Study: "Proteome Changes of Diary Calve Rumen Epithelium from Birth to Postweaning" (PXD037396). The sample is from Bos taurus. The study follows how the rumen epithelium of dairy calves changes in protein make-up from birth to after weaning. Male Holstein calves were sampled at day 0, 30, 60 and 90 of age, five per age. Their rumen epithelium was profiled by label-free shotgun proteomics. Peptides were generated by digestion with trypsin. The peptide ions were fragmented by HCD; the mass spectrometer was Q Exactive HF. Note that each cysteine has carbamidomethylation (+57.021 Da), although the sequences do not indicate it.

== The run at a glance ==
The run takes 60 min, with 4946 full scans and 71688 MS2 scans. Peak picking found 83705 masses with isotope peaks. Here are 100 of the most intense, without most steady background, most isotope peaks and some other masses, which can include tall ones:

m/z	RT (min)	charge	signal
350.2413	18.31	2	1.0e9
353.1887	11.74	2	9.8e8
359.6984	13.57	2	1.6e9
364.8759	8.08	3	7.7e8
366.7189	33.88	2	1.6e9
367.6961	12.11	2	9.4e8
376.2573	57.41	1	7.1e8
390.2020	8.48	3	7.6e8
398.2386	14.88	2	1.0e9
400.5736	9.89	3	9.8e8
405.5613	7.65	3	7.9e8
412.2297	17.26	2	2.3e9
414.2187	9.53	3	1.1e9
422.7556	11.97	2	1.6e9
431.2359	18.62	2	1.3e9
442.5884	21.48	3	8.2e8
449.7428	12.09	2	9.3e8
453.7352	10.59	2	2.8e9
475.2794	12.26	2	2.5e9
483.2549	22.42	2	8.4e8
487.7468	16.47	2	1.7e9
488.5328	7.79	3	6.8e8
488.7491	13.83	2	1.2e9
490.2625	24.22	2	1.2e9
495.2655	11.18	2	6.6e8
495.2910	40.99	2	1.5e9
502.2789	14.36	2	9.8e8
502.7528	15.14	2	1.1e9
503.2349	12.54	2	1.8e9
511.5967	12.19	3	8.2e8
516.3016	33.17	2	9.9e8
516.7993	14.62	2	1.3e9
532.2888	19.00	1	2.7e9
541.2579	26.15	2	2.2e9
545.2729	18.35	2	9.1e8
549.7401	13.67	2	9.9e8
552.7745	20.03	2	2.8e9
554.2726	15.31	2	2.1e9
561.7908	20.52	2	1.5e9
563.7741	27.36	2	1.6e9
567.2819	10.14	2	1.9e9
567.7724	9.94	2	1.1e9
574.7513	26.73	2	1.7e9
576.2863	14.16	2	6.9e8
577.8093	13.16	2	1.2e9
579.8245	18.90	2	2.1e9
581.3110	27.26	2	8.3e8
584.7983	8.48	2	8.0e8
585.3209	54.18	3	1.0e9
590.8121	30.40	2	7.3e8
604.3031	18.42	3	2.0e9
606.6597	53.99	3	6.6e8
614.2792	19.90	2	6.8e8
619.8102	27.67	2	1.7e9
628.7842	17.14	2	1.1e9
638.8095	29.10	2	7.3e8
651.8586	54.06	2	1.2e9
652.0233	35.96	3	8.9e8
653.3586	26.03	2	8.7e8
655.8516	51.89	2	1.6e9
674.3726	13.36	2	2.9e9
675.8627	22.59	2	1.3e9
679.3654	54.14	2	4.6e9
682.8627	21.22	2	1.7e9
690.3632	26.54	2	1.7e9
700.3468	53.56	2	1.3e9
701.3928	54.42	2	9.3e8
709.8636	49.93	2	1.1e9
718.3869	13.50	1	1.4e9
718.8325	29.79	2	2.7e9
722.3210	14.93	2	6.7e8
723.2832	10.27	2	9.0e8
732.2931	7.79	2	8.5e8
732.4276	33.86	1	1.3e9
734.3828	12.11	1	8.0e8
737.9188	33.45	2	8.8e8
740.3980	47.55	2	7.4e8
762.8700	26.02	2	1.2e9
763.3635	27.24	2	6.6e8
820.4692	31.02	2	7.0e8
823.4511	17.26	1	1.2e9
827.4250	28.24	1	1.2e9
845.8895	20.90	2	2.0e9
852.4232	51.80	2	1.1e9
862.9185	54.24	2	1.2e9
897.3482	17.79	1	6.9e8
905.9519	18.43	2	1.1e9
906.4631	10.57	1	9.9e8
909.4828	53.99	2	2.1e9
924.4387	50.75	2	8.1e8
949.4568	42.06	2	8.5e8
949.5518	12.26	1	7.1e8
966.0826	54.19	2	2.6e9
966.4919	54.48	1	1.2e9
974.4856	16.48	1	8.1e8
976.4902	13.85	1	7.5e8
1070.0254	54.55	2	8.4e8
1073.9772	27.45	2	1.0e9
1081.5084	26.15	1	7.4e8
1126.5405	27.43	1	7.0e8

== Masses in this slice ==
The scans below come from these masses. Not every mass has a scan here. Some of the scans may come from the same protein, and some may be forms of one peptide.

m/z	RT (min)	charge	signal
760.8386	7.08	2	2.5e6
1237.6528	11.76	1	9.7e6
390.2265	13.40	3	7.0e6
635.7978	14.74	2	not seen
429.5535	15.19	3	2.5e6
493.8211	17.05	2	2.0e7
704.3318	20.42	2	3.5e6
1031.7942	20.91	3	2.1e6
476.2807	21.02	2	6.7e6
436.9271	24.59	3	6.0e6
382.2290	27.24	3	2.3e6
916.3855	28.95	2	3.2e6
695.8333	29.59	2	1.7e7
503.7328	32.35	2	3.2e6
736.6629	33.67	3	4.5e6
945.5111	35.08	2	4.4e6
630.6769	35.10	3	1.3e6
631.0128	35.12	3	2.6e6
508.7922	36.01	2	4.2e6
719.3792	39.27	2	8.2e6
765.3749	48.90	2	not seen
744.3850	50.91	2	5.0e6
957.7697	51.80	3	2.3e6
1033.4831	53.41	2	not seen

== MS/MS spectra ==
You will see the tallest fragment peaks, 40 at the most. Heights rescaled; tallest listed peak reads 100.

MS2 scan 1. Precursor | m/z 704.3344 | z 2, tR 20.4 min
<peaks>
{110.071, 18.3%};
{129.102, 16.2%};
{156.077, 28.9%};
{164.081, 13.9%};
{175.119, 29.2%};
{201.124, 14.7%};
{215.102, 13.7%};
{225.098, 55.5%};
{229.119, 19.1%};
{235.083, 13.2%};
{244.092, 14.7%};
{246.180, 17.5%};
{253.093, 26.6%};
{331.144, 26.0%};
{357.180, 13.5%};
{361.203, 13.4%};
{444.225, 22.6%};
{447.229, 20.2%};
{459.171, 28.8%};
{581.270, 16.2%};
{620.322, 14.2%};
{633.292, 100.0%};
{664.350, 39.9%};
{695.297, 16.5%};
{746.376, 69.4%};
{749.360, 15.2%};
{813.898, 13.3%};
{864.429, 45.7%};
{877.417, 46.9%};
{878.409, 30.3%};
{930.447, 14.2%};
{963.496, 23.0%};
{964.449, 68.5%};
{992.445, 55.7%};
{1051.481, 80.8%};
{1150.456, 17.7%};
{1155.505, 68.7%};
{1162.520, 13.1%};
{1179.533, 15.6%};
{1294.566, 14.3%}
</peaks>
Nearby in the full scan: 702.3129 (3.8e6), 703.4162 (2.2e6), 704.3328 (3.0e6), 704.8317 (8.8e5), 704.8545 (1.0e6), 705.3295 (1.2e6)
Possible sequences:
1) LDQSSMLGEQGSR	0.99
Assignments:
y1: 175.12
a2: 201.12
b2: 229.12
DQ internal: 244.09
y4: 447.23
y11-H2O 2+: 581.27
y6: 633.29
y7: 746.38
y8: 877.42
y9: 964.45
y10: 1051.48
y11-NH3: 1162.52
y11: 1179.53
y12: 1294.57

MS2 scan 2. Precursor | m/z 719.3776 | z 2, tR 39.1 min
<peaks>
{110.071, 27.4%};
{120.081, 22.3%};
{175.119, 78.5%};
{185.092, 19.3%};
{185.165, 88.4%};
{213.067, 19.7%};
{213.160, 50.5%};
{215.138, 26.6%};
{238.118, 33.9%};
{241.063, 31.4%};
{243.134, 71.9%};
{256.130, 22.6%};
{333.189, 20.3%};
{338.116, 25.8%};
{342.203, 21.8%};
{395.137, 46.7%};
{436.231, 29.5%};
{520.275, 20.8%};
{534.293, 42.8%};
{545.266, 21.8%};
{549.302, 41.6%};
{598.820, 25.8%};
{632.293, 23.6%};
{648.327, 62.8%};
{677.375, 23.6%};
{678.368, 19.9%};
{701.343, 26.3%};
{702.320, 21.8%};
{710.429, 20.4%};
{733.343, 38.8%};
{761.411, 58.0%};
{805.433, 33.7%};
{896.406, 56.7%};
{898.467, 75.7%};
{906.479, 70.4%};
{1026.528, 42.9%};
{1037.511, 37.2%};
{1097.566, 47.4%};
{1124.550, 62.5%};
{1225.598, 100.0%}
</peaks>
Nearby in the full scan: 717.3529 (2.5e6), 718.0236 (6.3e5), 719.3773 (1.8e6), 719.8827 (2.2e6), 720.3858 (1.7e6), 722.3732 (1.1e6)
Possible sequences:
1) LVTSMTQQLGGFR	0.99
Assignments:
immonium F: 120.08
y1: 175.12
a2: 185.17
b2: 213.16
y4: 436.23
y6: 677.38
y7: 805.43
y8: 906.48
y9: 1037.51
y10: 1124.55
y11: 1225.60

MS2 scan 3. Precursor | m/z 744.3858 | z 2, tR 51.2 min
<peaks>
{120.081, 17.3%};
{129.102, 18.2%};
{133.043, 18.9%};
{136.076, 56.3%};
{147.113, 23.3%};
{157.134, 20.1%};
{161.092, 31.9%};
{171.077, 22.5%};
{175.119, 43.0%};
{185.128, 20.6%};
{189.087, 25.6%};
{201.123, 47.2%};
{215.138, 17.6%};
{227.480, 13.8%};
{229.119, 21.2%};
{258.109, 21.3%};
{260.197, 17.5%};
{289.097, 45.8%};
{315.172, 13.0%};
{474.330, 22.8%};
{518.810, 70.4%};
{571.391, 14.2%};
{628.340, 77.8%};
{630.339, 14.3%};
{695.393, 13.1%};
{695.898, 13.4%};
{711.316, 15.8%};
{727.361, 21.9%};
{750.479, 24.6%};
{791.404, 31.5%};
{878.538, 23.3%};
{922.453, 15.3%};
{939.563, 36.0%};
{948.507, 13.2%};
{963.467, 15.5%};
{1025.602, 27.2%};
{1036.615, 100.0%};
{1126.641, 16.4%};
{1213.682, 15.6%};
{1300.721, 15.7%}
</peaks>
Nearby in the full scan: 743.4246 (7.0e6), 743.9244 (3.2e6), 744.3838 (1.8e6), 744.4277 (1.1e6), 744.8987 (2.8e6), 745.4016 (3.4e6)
Possible sequences:
1) GACYPPVGDLLIGR	0.90
Assignments:
immonium C(cam): 133.04
immonium Y: 136.08
y1: 175.12
b3: 289.10
y10 2+: 518.81
y5: 571.39
y9: 939.56
y10: 1036.62

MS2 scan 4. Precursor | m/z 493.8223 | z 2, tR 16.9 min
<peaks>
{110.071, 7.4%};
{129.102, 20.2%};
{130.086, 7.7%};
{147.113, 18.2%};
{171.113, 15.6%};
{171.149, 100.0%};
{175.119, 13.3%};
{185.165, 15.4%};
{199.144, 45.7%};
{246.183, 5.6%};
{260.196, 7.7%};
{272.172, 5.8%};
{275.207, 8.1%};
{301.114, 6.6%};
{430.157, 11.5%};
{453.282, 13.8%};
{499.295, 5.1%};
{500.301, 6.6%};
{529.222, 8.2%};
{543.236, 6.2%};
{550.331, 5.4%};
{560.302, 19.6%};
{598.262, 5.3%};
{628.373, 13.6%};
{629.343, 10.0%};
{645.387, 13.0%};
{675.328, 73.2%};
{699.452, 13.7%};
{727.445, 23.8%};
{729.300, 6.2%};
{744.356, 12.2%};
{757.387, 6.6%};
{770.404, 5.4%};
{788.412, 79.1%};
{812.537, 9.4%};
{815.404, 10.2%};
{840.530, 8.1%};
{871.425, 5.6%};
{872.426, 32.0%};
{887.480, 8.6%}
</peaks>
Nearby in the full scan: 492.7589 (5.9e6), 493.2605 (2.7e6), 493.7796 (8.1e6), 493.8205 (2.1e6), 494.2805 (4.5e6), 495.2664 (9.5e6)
Possible sequences: no confident match

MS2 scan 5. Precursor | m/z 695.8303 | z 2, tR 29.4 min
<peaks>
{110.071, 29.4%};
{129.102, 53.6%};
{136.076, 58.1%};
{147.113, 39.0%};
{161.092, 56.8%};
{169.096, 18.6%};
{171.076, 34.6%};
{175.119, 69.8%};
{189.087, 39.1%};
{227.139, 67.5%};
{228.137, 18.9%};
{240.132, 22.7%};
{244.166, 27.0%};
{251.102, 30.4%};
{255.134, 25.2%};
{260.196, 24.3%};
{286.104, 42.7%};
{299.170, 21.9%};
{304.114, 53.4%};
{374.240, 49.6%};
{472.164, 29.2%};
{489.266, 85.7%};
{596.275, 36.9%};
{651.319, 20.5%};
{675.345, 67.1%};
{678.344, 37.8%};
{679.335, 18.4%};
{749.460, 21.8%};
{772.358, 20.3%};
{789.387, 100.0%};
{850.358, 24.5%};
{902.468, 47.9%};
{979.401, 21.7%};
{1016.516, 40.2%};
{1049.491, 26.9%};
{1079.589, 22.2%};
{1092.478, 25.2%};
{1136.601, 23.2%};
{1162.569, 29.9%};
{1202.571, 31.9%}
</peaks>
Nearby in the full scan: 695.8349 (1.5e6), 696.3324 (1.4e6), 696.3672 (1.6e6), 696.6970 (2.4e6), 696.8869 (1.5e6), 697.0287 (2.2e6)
Possible sequences:
1) LGQLECLDDAEK	0.90
Assignments:
y1-H2O: 129.10
y1: 147.11
b3: 299.17
y7: 850.36
y8: 979.40
y9: 1092.48

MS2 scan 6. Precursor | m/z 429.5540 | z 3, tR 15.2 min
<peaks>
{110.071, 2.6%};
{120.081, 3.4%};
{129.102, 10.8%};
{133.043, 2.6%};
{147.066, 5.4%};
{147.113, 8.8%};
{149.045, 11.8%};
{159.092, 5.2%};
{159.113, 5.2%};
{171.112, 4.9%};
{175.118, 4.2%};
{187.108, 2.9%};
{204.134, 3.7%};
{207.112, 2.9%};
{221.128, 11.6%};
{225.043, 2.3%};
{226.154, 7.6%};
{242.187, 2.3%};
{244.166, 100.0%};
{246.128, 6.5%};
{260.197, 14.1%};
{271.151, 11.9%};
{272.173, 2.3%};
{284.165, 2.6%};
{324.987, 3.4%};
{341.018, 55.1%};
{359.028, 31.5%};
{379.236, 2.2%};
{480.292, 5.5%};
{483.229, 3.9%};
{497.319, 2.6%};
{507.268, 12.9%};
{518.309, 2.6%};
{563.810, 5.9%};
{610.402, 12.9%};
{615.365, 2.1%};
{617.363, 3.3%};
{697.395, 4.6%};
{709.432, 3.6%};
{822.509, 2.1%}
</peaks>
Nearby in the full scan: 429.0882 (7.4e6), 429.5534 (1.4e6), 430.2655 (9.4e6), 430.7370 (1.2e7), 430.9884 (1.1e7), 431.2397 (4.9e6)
Possible sequences:
1) CLCRPGLTGPR	0.90
Assignments:
a1: 133.04
y1: 175.12
y4-NH3 2+: 207.11
a2: 246.13
y2: 272.17
y9 2+: 507.27
y10 2+: 563.81
y7: 697.40

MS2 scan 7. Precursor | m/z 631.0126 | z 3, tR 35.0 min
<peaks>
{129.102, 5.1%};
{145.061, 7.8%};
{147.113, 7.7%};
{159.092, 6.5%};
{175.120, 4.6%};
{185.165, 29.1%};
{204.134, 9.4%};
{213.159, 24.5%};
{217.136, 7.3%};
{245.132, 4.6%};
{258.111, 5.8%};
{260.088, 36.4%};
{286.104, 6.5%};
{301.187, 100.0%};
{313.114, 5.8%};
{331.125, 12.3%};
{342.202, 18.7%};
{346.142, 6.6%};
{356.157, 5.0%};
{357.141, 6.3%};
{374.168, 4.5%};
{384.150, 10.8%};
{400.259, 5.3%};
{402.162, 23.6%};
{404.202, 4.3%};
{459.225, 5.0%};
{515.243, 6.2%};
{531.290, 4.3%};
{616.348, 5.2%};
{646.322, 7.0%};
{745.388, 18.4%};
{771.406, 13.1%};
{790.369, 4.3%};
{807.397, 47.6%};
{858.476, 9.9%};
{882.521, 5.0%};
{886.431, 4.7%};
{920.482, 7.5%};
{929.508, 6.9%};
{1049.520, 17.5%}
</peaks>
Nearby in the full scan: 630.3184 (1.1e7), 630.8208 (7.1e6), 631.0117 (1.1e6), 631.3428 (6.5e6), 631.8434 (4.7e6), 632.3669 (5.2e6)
Possible sequences:
1) LEQQVAGGPGAGGPQLAALR as its M+1 isotope	0.40
2) SSAGAGRVSLAFGGSLAARR	0.15
More than one sequence is compatible with the scan.
Assignments (first sequence):
y1: 175.12
y9: 882.52

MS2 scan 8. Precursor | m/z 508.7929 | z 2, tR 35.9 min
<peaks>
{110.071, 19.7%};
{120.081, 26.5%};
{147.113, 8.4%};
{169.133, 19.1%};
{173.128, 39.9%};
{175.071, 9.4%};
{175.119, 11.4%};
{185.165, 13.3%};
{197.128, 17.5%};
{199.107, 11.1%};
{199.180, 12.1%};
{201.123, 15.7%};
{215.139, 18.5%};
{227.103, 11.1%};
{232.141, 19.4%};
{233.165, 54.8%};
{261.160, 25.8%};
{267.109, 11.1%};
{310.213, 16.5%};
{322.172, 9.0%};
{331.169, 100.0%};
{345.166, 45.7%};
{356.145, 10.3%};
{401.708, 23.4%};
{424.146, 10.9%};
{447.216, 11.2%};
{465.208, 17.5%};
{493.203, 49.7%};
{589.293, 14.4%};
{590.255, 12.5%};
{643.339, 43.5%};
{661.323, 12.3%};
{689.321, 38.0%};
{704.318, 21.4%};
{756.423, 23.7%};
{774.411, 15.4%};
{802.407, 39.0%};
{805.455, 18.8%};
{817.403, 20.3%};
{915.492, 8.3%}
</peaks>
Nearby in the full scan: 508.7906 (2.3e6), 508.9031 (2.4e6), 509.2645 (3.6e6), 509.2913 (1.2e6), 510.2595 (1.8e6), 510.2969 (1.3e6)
Possible sequences:
1) FILPVNEGK	0.98
Assignments:
immonium F: 120.08
y1: 147.11
a2: 233.17
b2: 261.16
LPV internal: 310.21
y6 2+: 322.17
y4: 447.22
y6: 643.34
y7: 756.42

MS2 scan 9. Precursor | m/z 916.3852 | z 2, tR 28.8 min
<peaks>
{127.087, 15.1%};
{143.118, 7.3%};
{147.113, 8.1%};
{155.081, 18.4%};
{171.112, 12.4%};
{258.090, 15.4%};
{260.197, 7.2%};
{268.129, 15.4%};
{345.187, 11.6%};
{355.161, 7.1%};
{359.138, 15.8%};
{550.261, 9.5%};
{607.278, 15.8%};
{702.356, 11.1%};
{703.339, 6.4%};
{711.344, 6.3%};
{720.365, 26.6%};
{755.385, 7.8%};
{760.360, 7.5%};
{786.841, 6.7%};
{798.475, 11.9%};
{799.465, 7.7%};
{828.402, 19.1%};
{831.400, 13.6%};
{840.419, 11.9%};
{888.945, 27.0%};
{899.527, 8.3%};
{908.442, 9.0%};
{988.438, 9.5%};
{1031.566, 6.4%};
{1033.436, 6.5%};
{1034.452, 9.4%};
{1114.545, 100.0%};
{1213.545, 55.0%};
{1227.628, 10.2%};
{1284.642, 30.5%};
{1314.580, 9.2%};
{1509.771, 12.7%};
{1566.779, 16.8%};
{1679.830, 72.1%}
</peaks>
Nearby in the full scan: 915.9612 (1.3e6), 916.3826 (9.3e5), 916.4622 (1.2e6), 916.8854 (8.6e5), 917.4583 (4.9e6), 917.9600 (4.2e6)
Possible sequences:
1) EMPCTPGACPGELCPR	0.90
Assignments:
y11 2+: 607.28
y7: 828.40
y8: 988.44
y11: 1213.55
y12: 1314.58

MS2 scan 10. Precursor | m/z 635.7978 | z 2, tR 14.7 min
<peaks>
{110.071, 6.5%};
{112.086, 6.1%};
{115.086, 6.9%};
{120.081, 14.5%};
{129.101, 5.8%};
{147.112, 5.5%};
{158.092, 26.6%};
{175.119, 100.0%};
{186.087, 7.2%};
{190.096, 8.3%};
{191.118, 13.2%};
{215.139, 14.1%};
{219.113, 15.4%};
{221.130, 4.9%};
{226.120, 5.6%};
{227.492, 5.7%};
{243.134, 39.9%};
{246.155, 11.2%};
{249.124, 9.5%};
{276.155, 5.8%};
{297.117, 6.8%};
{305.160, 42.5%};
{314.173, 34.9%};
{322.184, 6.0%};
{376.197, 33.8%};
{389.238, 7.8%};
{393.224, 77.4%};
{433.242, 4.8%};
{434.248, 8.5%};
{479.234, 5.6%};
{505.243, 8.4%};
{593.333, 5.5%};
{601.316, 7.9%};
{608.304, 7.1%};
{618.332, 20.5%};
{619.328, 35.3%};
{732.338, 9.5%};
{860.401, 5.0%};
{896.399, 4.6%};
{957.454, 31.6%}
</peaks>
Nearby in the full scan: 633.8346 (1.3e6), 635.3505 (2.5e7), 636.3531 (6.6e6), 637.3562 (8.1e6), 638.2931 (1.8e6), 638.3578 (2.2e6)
Possible sequences:
1) QGQPQGWQDAR	0.99
Assignments:
immonium R-NH3: 112.09
a2: 158.09
y1: 175.12
b2: 186.09
y2: 246.16
b3-NH3: 297.12
y8 2+: 479.23
y6: 732.34
y7: 860.40
y8: 957.45

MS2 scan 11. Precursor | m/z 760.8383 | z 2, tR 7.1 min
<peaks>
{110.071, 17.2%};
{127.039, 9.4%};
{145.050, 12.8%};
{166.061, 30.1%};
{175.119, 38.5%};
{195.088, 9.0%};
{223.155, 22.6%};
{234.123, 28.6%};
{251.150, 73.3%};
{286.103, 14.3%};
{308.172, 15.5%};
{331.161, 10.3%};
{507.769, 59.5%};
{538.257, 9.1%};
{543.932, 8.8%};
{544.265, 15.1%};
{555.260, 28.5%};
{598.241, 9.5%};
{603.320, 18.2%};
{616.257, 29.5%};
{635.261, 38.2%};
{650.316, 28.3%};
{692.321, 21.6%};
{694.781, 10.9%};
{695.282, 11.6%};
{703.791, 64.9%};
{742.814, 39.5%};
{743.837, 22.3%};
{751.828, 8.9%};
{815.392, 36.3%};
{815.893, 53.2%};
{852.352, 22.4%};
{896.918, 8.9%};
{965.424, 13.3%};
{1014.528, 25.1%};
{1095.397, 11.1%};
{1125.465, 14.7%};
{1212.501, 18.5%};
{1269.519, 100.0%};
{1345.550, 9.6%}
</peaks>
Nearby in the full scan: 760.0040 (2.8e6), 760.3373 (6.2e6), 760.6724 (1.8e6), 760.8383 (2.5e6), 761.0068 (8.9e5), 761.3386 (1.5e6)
Possible sequences:
1) LHGSCLCHGHADR as its M+1 isotope	0.99
Assignments:
immonium H: 110.07
y1: 175.12
HG internal: 195.09
a2: 223.16
b2: 251.15
b3: 308.17
y5: 555.26
y10-NH3 2+: 598.24
y11 2+: 635.26
y6: 692.32
y12-H2O 2+: 694.78
y12-NH3 2+: 695.28
y12 2+: 703.79
precursor-NH3 2+: 751.83
y7: 852.35
y9: 1125.47
y10: 1212.50
y11: 1269.52
b12: 1345.55

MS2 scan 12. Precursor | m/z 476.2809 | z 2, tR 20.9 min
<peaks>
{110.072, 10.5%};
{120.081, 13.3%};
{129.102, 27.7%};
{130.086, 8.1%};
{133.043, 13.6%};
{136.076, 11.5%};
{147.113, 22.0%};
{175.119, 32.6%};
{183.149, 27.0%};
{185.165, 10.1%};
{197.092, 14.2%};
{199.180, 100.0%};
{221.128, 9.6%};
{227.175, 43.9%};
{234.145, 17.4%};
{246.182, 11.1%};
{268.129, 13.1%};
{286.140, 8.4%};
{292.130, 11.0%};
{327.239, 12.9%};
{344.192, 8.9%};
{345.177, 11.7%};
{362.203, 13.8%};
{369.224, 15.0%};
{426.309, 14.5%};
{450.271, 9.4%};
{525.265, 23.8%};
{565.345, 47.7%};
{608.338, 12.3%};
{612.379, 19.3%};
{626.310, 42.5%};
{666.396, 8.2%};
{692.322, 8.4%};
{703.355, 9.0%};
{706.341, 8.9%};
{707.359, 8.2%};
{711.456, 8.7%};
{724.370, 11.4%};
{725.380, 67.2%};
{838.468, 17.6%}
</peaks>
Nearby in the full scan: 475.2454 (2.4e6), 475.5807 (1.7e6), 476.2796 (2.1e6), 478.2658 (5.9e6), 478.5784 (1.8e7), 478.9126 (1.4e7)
Possible sequences:
1) LLVTYQSK	0.99
Assignments:
y1-H2O: 129.10
y1-NH3: 130.09
immonium Y: 136.08
y1: 147.11
a2: 199.18
b2: 227.18
y2: 234.15
YQ internal: 292.13
y3-H2O: 344.19
y3-NH3: 345.18
y3: 362.20
y4: 525.27
y5: 626.31
y6: 725.38
y7: 838.47

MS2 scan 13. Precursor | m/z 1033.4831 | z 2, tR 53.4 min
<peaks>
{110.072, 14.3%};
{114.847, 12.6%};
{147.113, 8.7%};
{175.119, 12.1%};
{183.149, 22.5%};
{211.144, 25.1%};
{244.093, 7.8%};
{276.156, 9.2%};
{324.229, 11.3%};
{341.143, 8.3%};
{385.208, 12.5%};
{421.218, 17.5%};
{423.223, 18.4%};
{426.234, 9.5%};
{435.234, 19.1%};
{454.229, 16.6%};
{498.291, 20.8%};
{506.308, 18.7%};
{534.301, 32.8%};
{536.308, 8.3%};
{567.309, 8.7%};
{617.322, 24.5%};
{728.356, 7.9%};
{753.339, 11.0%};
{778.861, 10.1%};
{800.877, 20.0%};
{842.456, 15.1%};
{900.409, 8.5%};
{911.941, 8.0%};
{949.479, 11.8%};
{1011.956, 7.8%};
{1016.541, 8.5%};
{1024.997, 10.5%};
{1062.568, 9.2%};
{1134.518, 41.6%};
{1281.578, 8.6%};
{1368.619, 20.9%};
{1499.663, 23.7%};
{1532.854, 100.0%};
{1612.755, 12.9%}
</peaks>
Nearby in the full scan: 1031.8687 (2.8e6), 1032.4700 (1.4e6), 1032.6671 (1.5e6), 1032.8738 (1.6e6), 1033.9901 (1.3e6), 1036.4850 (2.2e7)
Possible sequences:
1) N(+0.98)GAPIIMSFPHFYQADEK	0.95
Assignments:
immonium H: 110.07
y1: 147.11
b3: 244.09
y2: 276.16
PII internal: 324.23
b4: 341.14
a5: 426.23
b5: 454.23
b6: 567.31
y6: 753.34
y7: 900.41
y15 2+: 911.94
y9: 1134.52
y10: 1281.58
y11: 1368.62
y12: 1499.66
y13: 1612.76

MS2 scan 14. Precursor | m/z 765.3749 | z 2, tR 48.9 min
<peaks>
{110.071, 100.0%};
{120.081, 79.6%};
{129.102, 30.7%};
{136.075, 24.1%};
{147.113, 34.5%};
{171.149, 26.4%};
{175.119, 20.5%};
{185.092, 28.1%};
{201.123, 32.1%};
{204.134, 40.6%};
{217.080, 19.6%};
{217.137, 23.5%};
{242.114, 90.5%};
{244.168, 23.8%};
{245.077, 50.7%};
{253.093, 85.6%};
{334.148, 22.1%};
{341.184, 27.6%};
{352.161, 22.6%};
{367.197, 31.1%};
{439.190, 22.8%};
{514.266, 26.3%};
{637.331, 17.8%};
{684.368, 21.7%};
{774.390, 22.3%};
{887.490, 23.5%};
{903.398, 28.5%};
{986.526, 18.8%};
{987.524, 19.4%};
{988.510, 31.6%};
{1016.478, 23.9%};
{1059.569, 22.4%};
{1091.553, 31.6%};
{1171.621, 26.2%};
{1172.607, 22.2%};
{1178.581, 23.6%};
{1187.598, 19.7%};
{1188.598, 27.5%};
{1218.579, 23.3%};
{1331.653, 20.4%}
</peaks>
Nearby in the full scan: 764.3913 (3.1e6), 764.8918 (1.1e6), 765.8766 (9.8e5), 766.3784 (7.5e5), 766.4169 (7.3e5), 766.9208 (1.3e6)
Possible sequences:
1) HDVSPYFGLFYGK	0.99
Assignments:
immonium H: 110.07
immonium F: 120.08
y1-H2O: 129.10
immonium Y: 136.08
y1: 147.11
SP internal: 185.09
y2: 204.13
b2: 253.09
b3-H2O: 334.15
b3: 352.16
y3: 367.20
b4: 439.19
y4: 514.27
y6: 684.37
b8: 903.40
b9: 1016.48
y9: 1091.55
y10: 1178.58

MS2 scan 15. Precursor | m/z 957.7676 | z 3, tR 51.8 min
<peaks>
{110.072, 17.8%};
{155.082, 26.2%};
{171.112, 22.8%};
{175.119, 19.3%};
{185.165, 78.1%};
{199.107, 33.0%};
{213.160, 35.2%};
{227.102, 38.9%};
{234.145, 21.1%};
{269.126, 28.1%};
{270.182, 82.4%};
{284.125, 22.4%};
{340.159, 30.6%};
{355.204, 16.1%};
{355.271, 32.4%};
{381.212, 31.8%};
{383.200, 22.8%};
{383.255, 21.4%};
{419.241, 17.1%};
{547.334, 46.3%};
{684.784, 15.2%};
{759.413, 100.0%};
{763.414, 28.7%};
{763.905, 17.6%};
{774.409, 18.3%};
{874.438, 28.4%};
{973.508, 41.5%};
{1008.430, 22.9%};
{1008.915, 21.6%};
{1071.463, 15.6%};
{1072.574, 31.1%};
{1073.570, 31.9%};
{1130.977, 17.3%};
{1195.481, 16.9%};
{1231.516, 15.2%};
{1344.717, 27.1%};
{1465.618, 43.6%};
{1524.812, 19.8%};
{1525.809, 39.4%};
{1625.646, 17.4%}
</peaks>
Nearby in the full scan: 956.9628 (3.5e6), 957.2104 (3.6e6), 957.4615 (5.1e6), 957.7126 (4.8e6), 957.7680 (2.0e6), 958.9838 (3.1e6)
Possible sequences:
1) VIGLVENMSGFVCPHCSECTNVFSK	0.99
Assignments:
immonium H: 110.07
a2: 185.17
b2: 213.16
y2: 234.15
b3: 270.18
y3: 381.21
y11 2+: 684.78
y17 2+: 1008.43
y9: 1071.46
y19 2+: 1130.98
y20 2+: 1195.48
y10: 1231.52
y12: 1465.62
y13: 1625.65

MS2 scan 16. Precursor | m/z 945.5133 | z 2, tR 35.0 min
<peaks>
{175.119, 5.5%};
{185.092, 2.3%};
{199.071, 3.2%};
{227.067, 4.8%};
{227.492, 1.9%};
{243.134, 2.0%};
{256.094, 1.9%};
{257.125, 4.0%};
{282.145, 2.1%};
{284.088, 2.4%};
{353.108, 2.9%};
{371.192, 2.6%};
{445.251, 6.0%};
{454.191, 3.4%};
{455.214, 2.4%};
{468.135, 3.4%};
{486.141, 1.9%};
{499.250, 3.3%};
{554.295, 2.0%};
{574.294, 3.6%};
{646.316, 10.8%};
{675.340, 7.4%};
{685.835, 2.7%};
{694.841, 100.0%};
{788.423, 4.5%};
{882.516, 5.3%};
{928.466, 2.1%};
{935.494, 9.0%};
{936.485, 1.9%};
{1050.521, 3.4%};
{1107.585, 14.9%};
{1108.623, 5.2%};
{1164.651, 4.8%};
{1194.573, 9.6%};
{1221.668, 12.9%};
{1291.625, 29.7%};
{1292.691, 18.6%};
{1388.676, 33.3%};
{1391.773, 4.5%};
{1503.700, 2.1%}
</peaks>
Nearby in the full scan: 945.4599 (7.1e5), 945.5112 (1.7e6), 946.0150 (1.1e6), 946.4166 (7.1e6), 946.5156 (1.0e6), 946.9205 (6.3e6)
Possible sequences:
1) LEQQVAGGPGAGGPQLAALR	0.90
Assignments:
y1: 175.12
b2: 243.13
b3: 371.19
b4: 499.25
y9: 882.52
y13: 1164.65
y14: 1221.67
y16: 1391.77

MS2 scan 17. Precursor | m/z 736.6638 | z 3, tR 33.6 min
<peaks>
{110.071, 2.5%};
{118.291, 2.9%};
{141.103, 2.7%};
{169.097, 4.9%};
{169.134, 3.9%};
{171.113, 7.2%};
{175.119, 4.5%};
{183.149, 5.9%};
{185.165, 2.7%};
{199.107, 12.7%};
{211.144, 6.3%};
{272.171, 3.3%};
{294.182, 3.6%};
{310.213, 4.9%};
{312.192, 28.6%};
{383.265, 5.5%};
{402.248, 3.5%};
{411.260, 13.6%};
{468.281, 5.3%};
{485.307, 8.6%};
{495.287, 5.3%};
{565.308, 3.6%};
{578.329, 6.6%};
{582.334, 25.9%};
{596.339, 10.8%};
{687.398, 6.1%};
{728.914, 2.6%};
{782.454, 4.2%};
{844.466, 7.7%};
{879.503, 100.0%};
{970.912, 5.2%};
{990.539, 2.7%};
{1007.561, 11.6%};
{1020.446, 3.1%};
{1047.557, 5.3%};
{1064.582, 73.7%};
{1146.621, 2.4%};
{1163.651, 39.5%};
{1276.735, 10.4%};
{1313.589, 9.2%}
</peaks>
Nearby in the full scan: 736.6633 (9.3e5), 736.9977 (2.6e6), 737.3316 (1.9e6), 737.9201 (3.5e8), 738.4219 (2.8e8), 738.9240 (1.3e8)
Possible sequences:
1) APVCVACHPCFQTYDGGLR	0.90
Assignments:
immonium H: 110.07
a2: 141.10
b2: 169.10
y1: 175.12
y4: 402.25
y16 2+: 970.91
y17 2+: 1020.45
y11: 1313.59

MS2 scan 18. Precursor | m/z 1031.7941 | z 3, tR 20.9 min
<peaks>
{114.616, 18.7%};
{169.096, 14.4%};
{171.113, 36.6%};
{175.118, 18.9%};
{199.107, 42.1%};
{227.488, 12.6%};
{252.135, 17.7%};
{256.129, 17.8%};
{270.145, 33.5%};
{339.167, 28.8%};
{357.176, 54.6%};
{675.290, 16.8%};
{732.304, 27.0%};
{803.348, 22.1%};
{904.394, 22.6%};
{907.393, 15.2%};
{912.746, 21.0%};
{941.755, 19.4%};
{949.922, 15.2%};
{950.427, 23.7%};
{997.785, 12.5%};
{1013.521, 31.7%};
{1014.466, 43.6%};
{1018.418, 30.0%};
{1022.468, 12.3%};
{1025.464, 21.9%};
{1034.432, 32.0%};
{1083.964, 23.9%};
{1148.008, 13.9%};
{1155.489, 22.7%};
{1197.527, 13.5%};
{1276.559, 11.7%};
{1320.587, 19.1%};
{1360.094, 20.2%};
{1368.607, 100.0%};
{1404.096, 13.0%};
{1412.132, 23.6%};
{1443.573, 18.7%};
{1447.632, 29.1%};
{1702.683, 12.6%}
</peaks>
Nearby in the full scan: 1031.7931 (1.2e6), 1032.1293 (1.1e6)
Possible sequences:
1) TPASPSSAVQVHEVCVCQHNTAGPNCER as its M+1 isotope	0.99
Assignments:
PA internal: 169.10
a2: 171.11
y1: 175.12
b2: 199.11
b3-H2O: 252.14
PAS internal: 256.13
b3: 270.15
b4-H2O: 339.17
b4: 357.18
y5: 675.29
y6: 732.30
y7: 803.35
y8: 904.39
y25 3+: 941.76
y27 3+: 997.79
precursor-H2O 3+: 1025.46
y17 2+: 1034.43
y18 2+: 1083.96
y19 2+: 1148.01
y10: 1155.49
y20 2+: 1197.53
y22 2+: 1276.56
y24-NH3 2+: 1360.09
y24 2+: 1368.61
y25 2+: 1412.13
y12: 1443.57
y26 2+: 1447.63
y14: 1702.68

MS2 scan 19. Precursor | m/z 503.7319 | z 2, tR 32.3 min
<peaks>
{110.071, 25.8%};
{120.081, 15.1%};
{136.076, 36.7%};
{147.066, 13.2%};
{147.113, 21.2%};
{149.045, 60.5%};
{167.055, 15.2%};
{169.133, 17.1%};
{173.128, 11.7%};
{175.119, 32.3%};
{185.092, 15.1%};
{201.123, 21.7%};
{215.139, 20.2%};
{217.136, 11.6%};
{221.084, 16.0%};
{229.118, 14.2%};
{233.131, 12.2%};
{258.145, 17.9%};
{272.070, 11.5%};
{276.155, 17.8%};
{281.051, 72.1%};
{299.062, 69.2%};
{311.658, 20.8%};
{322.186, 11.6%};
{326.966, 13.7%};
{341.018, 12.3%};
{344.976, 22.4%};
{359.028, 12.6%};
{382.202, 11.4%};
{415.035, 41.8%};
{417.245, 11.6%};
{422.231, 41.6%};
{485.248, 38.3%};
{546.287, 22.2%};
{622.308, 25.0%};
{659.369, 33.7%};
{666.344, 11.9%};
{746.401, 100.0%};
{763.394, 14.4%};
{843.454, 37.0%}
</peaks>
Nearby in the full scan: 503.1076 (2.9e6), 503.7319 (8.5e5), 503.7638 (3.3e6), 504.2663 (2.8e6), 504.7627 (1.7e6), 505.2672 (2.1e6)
Possible sequences:
1) CQ(-17.03)LHYFR	0.75
Assignments:
immonium H: 110.07
immonium F: 120.08
immonium Y: 136.08
y1: 175.12
b2: 272.07
y4 2+: 311.66
y2: 322.19
y3: 485.25
y4: 622.31

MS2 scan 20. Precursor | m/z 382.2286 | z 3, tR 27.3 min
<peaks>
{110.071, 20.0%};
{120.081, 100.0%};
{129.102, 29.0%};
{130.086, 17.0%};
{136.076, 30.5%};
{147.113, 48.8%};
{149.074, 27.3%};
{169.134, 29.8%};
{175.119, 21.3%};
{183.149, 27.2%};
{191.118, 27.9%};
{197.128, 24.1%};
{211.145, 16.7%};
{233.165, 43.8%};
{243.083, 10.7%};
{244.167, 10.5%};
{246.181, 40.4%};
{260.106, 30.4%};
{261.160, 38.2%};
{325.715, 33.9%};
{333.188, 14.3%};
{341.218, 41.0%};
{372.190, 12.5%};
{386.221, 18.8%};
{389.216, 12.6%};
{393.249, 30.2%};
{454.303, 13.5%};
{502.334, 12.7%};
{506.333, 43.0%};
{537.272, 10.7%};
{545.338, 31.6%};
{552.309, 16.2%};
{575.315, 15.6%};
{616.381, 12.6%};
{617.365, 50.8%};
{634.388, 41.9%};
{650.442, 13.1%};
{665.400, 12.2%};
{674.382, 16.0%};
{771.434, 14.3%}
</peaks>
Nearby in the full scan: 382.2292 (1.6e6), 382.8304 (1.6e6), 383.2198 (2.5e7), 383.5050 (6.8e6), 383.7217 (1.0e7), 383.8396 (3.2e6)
Compared with scan 8, this peptide measures about 128.09 Da heavier. The peaks in common include that scan's b2 and y1. Shifted by that mass, divided by the ion's charge: scan 8's y4 to 575.32 (y5 here), y6 to 771.43 (y7 here), y6 2+ to 386.22 (y7 2+ here).
Possible sequences:
1) FILPVNEGKK	0.99
Assignments:
immonium F: 120.08
y1-H2O: 129.10
y1-NH3: 130.09
y1: 147.11
a2: 233.17
b2: 261.16
y7 2+: 386.22
y5: 575.32
y6: 674.38
y7: 771.43

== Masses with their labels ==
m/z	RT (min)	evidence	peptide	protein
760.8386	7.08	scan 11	LHGSCLCHGHADR as its M+1 isotope	LAMB3
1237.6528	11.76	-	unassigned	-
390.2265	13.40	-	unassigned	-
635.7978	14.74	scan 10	QGQPQGWQDAR	LAMB3
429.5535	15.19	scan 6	CLCRPGLTGPR	LAMB3
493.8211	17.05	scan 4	unassigned	-
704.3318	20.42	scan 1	LDQSSMLGEQGSR	LAMB3
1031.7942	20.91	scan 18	TPASPSSAVQVHEVCVCQHNTAGPNCER as its M+1 isotope	LAMB3
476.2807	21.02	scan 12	LLVTYQSK	LAMB3
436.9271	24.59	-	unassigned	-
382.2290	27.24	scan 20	FILPVNEGKK	SBDS
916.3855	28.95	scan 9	EMPCTPGACPGELCPR	LAMB3
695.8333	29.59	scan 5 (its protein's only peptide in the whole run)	LGQLECLDDAEK	NUB1 (rests on one peptide)
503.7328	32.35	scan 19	CQ(-17.03)LHYFR (uncertain)	LAMB3, if the peptide is right
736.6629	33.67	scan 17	APVCVACHPCFQTYDGGLR	LAMB3
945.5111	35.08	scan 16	LEQQVAGGPGAGGPQLAALR	LAMB3
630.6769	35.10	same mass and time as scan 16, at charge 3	LEQQVAGGPGAGGPQLAALR	LAMB3
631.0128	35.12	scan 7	LEQQVAGGPGAGGPQLAALR as its M+1 isotope (only a guess)	LAMB3, if the peptide is right
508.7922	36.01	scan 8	FILPVNEGK	SBDS
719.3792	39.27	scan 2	LVTSMTQQLGGFR	LAMB3
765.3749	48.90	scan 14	HDVSPYFGLFYGK	SCARB2
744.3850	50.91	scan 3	GACYPPVGDLLIGR	LAMB3
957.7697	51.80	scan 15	VIGLVENMSGFVCPHCSECTNVFSK	NUBP2
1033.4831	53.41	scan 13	N(+0.98)GAPIIMSFPHFYQADEK	SCARB2

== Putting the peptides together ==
- Scans 1, 2, 3, 6, 9, 10, 11, 12, 16, 17 and 18: 11 peptides of Laminin subunit beta 3 (LAMB3, F1MMK1). These scans cover residues 24-37, 162-172, 246-258, 265-292, 553-563, 575-593, 692-699, 752-771, 793-808, 1028-1040 and 1092-1104 of its 1172 residues. Scans 7 and 19 may belong here too.
- Scans 8 and 20: 2 peptides of Ribosome maturation protein SBDS (SBDS, Q3SWZ6). These scans cover residues 176-185 of its 250 residues.
- Scans 13 and 14: 2 peptides of SCARB2 protein (SCARB2, A6QQP4). These scans cover residues 193-205 and 331-348 of its 478 residues.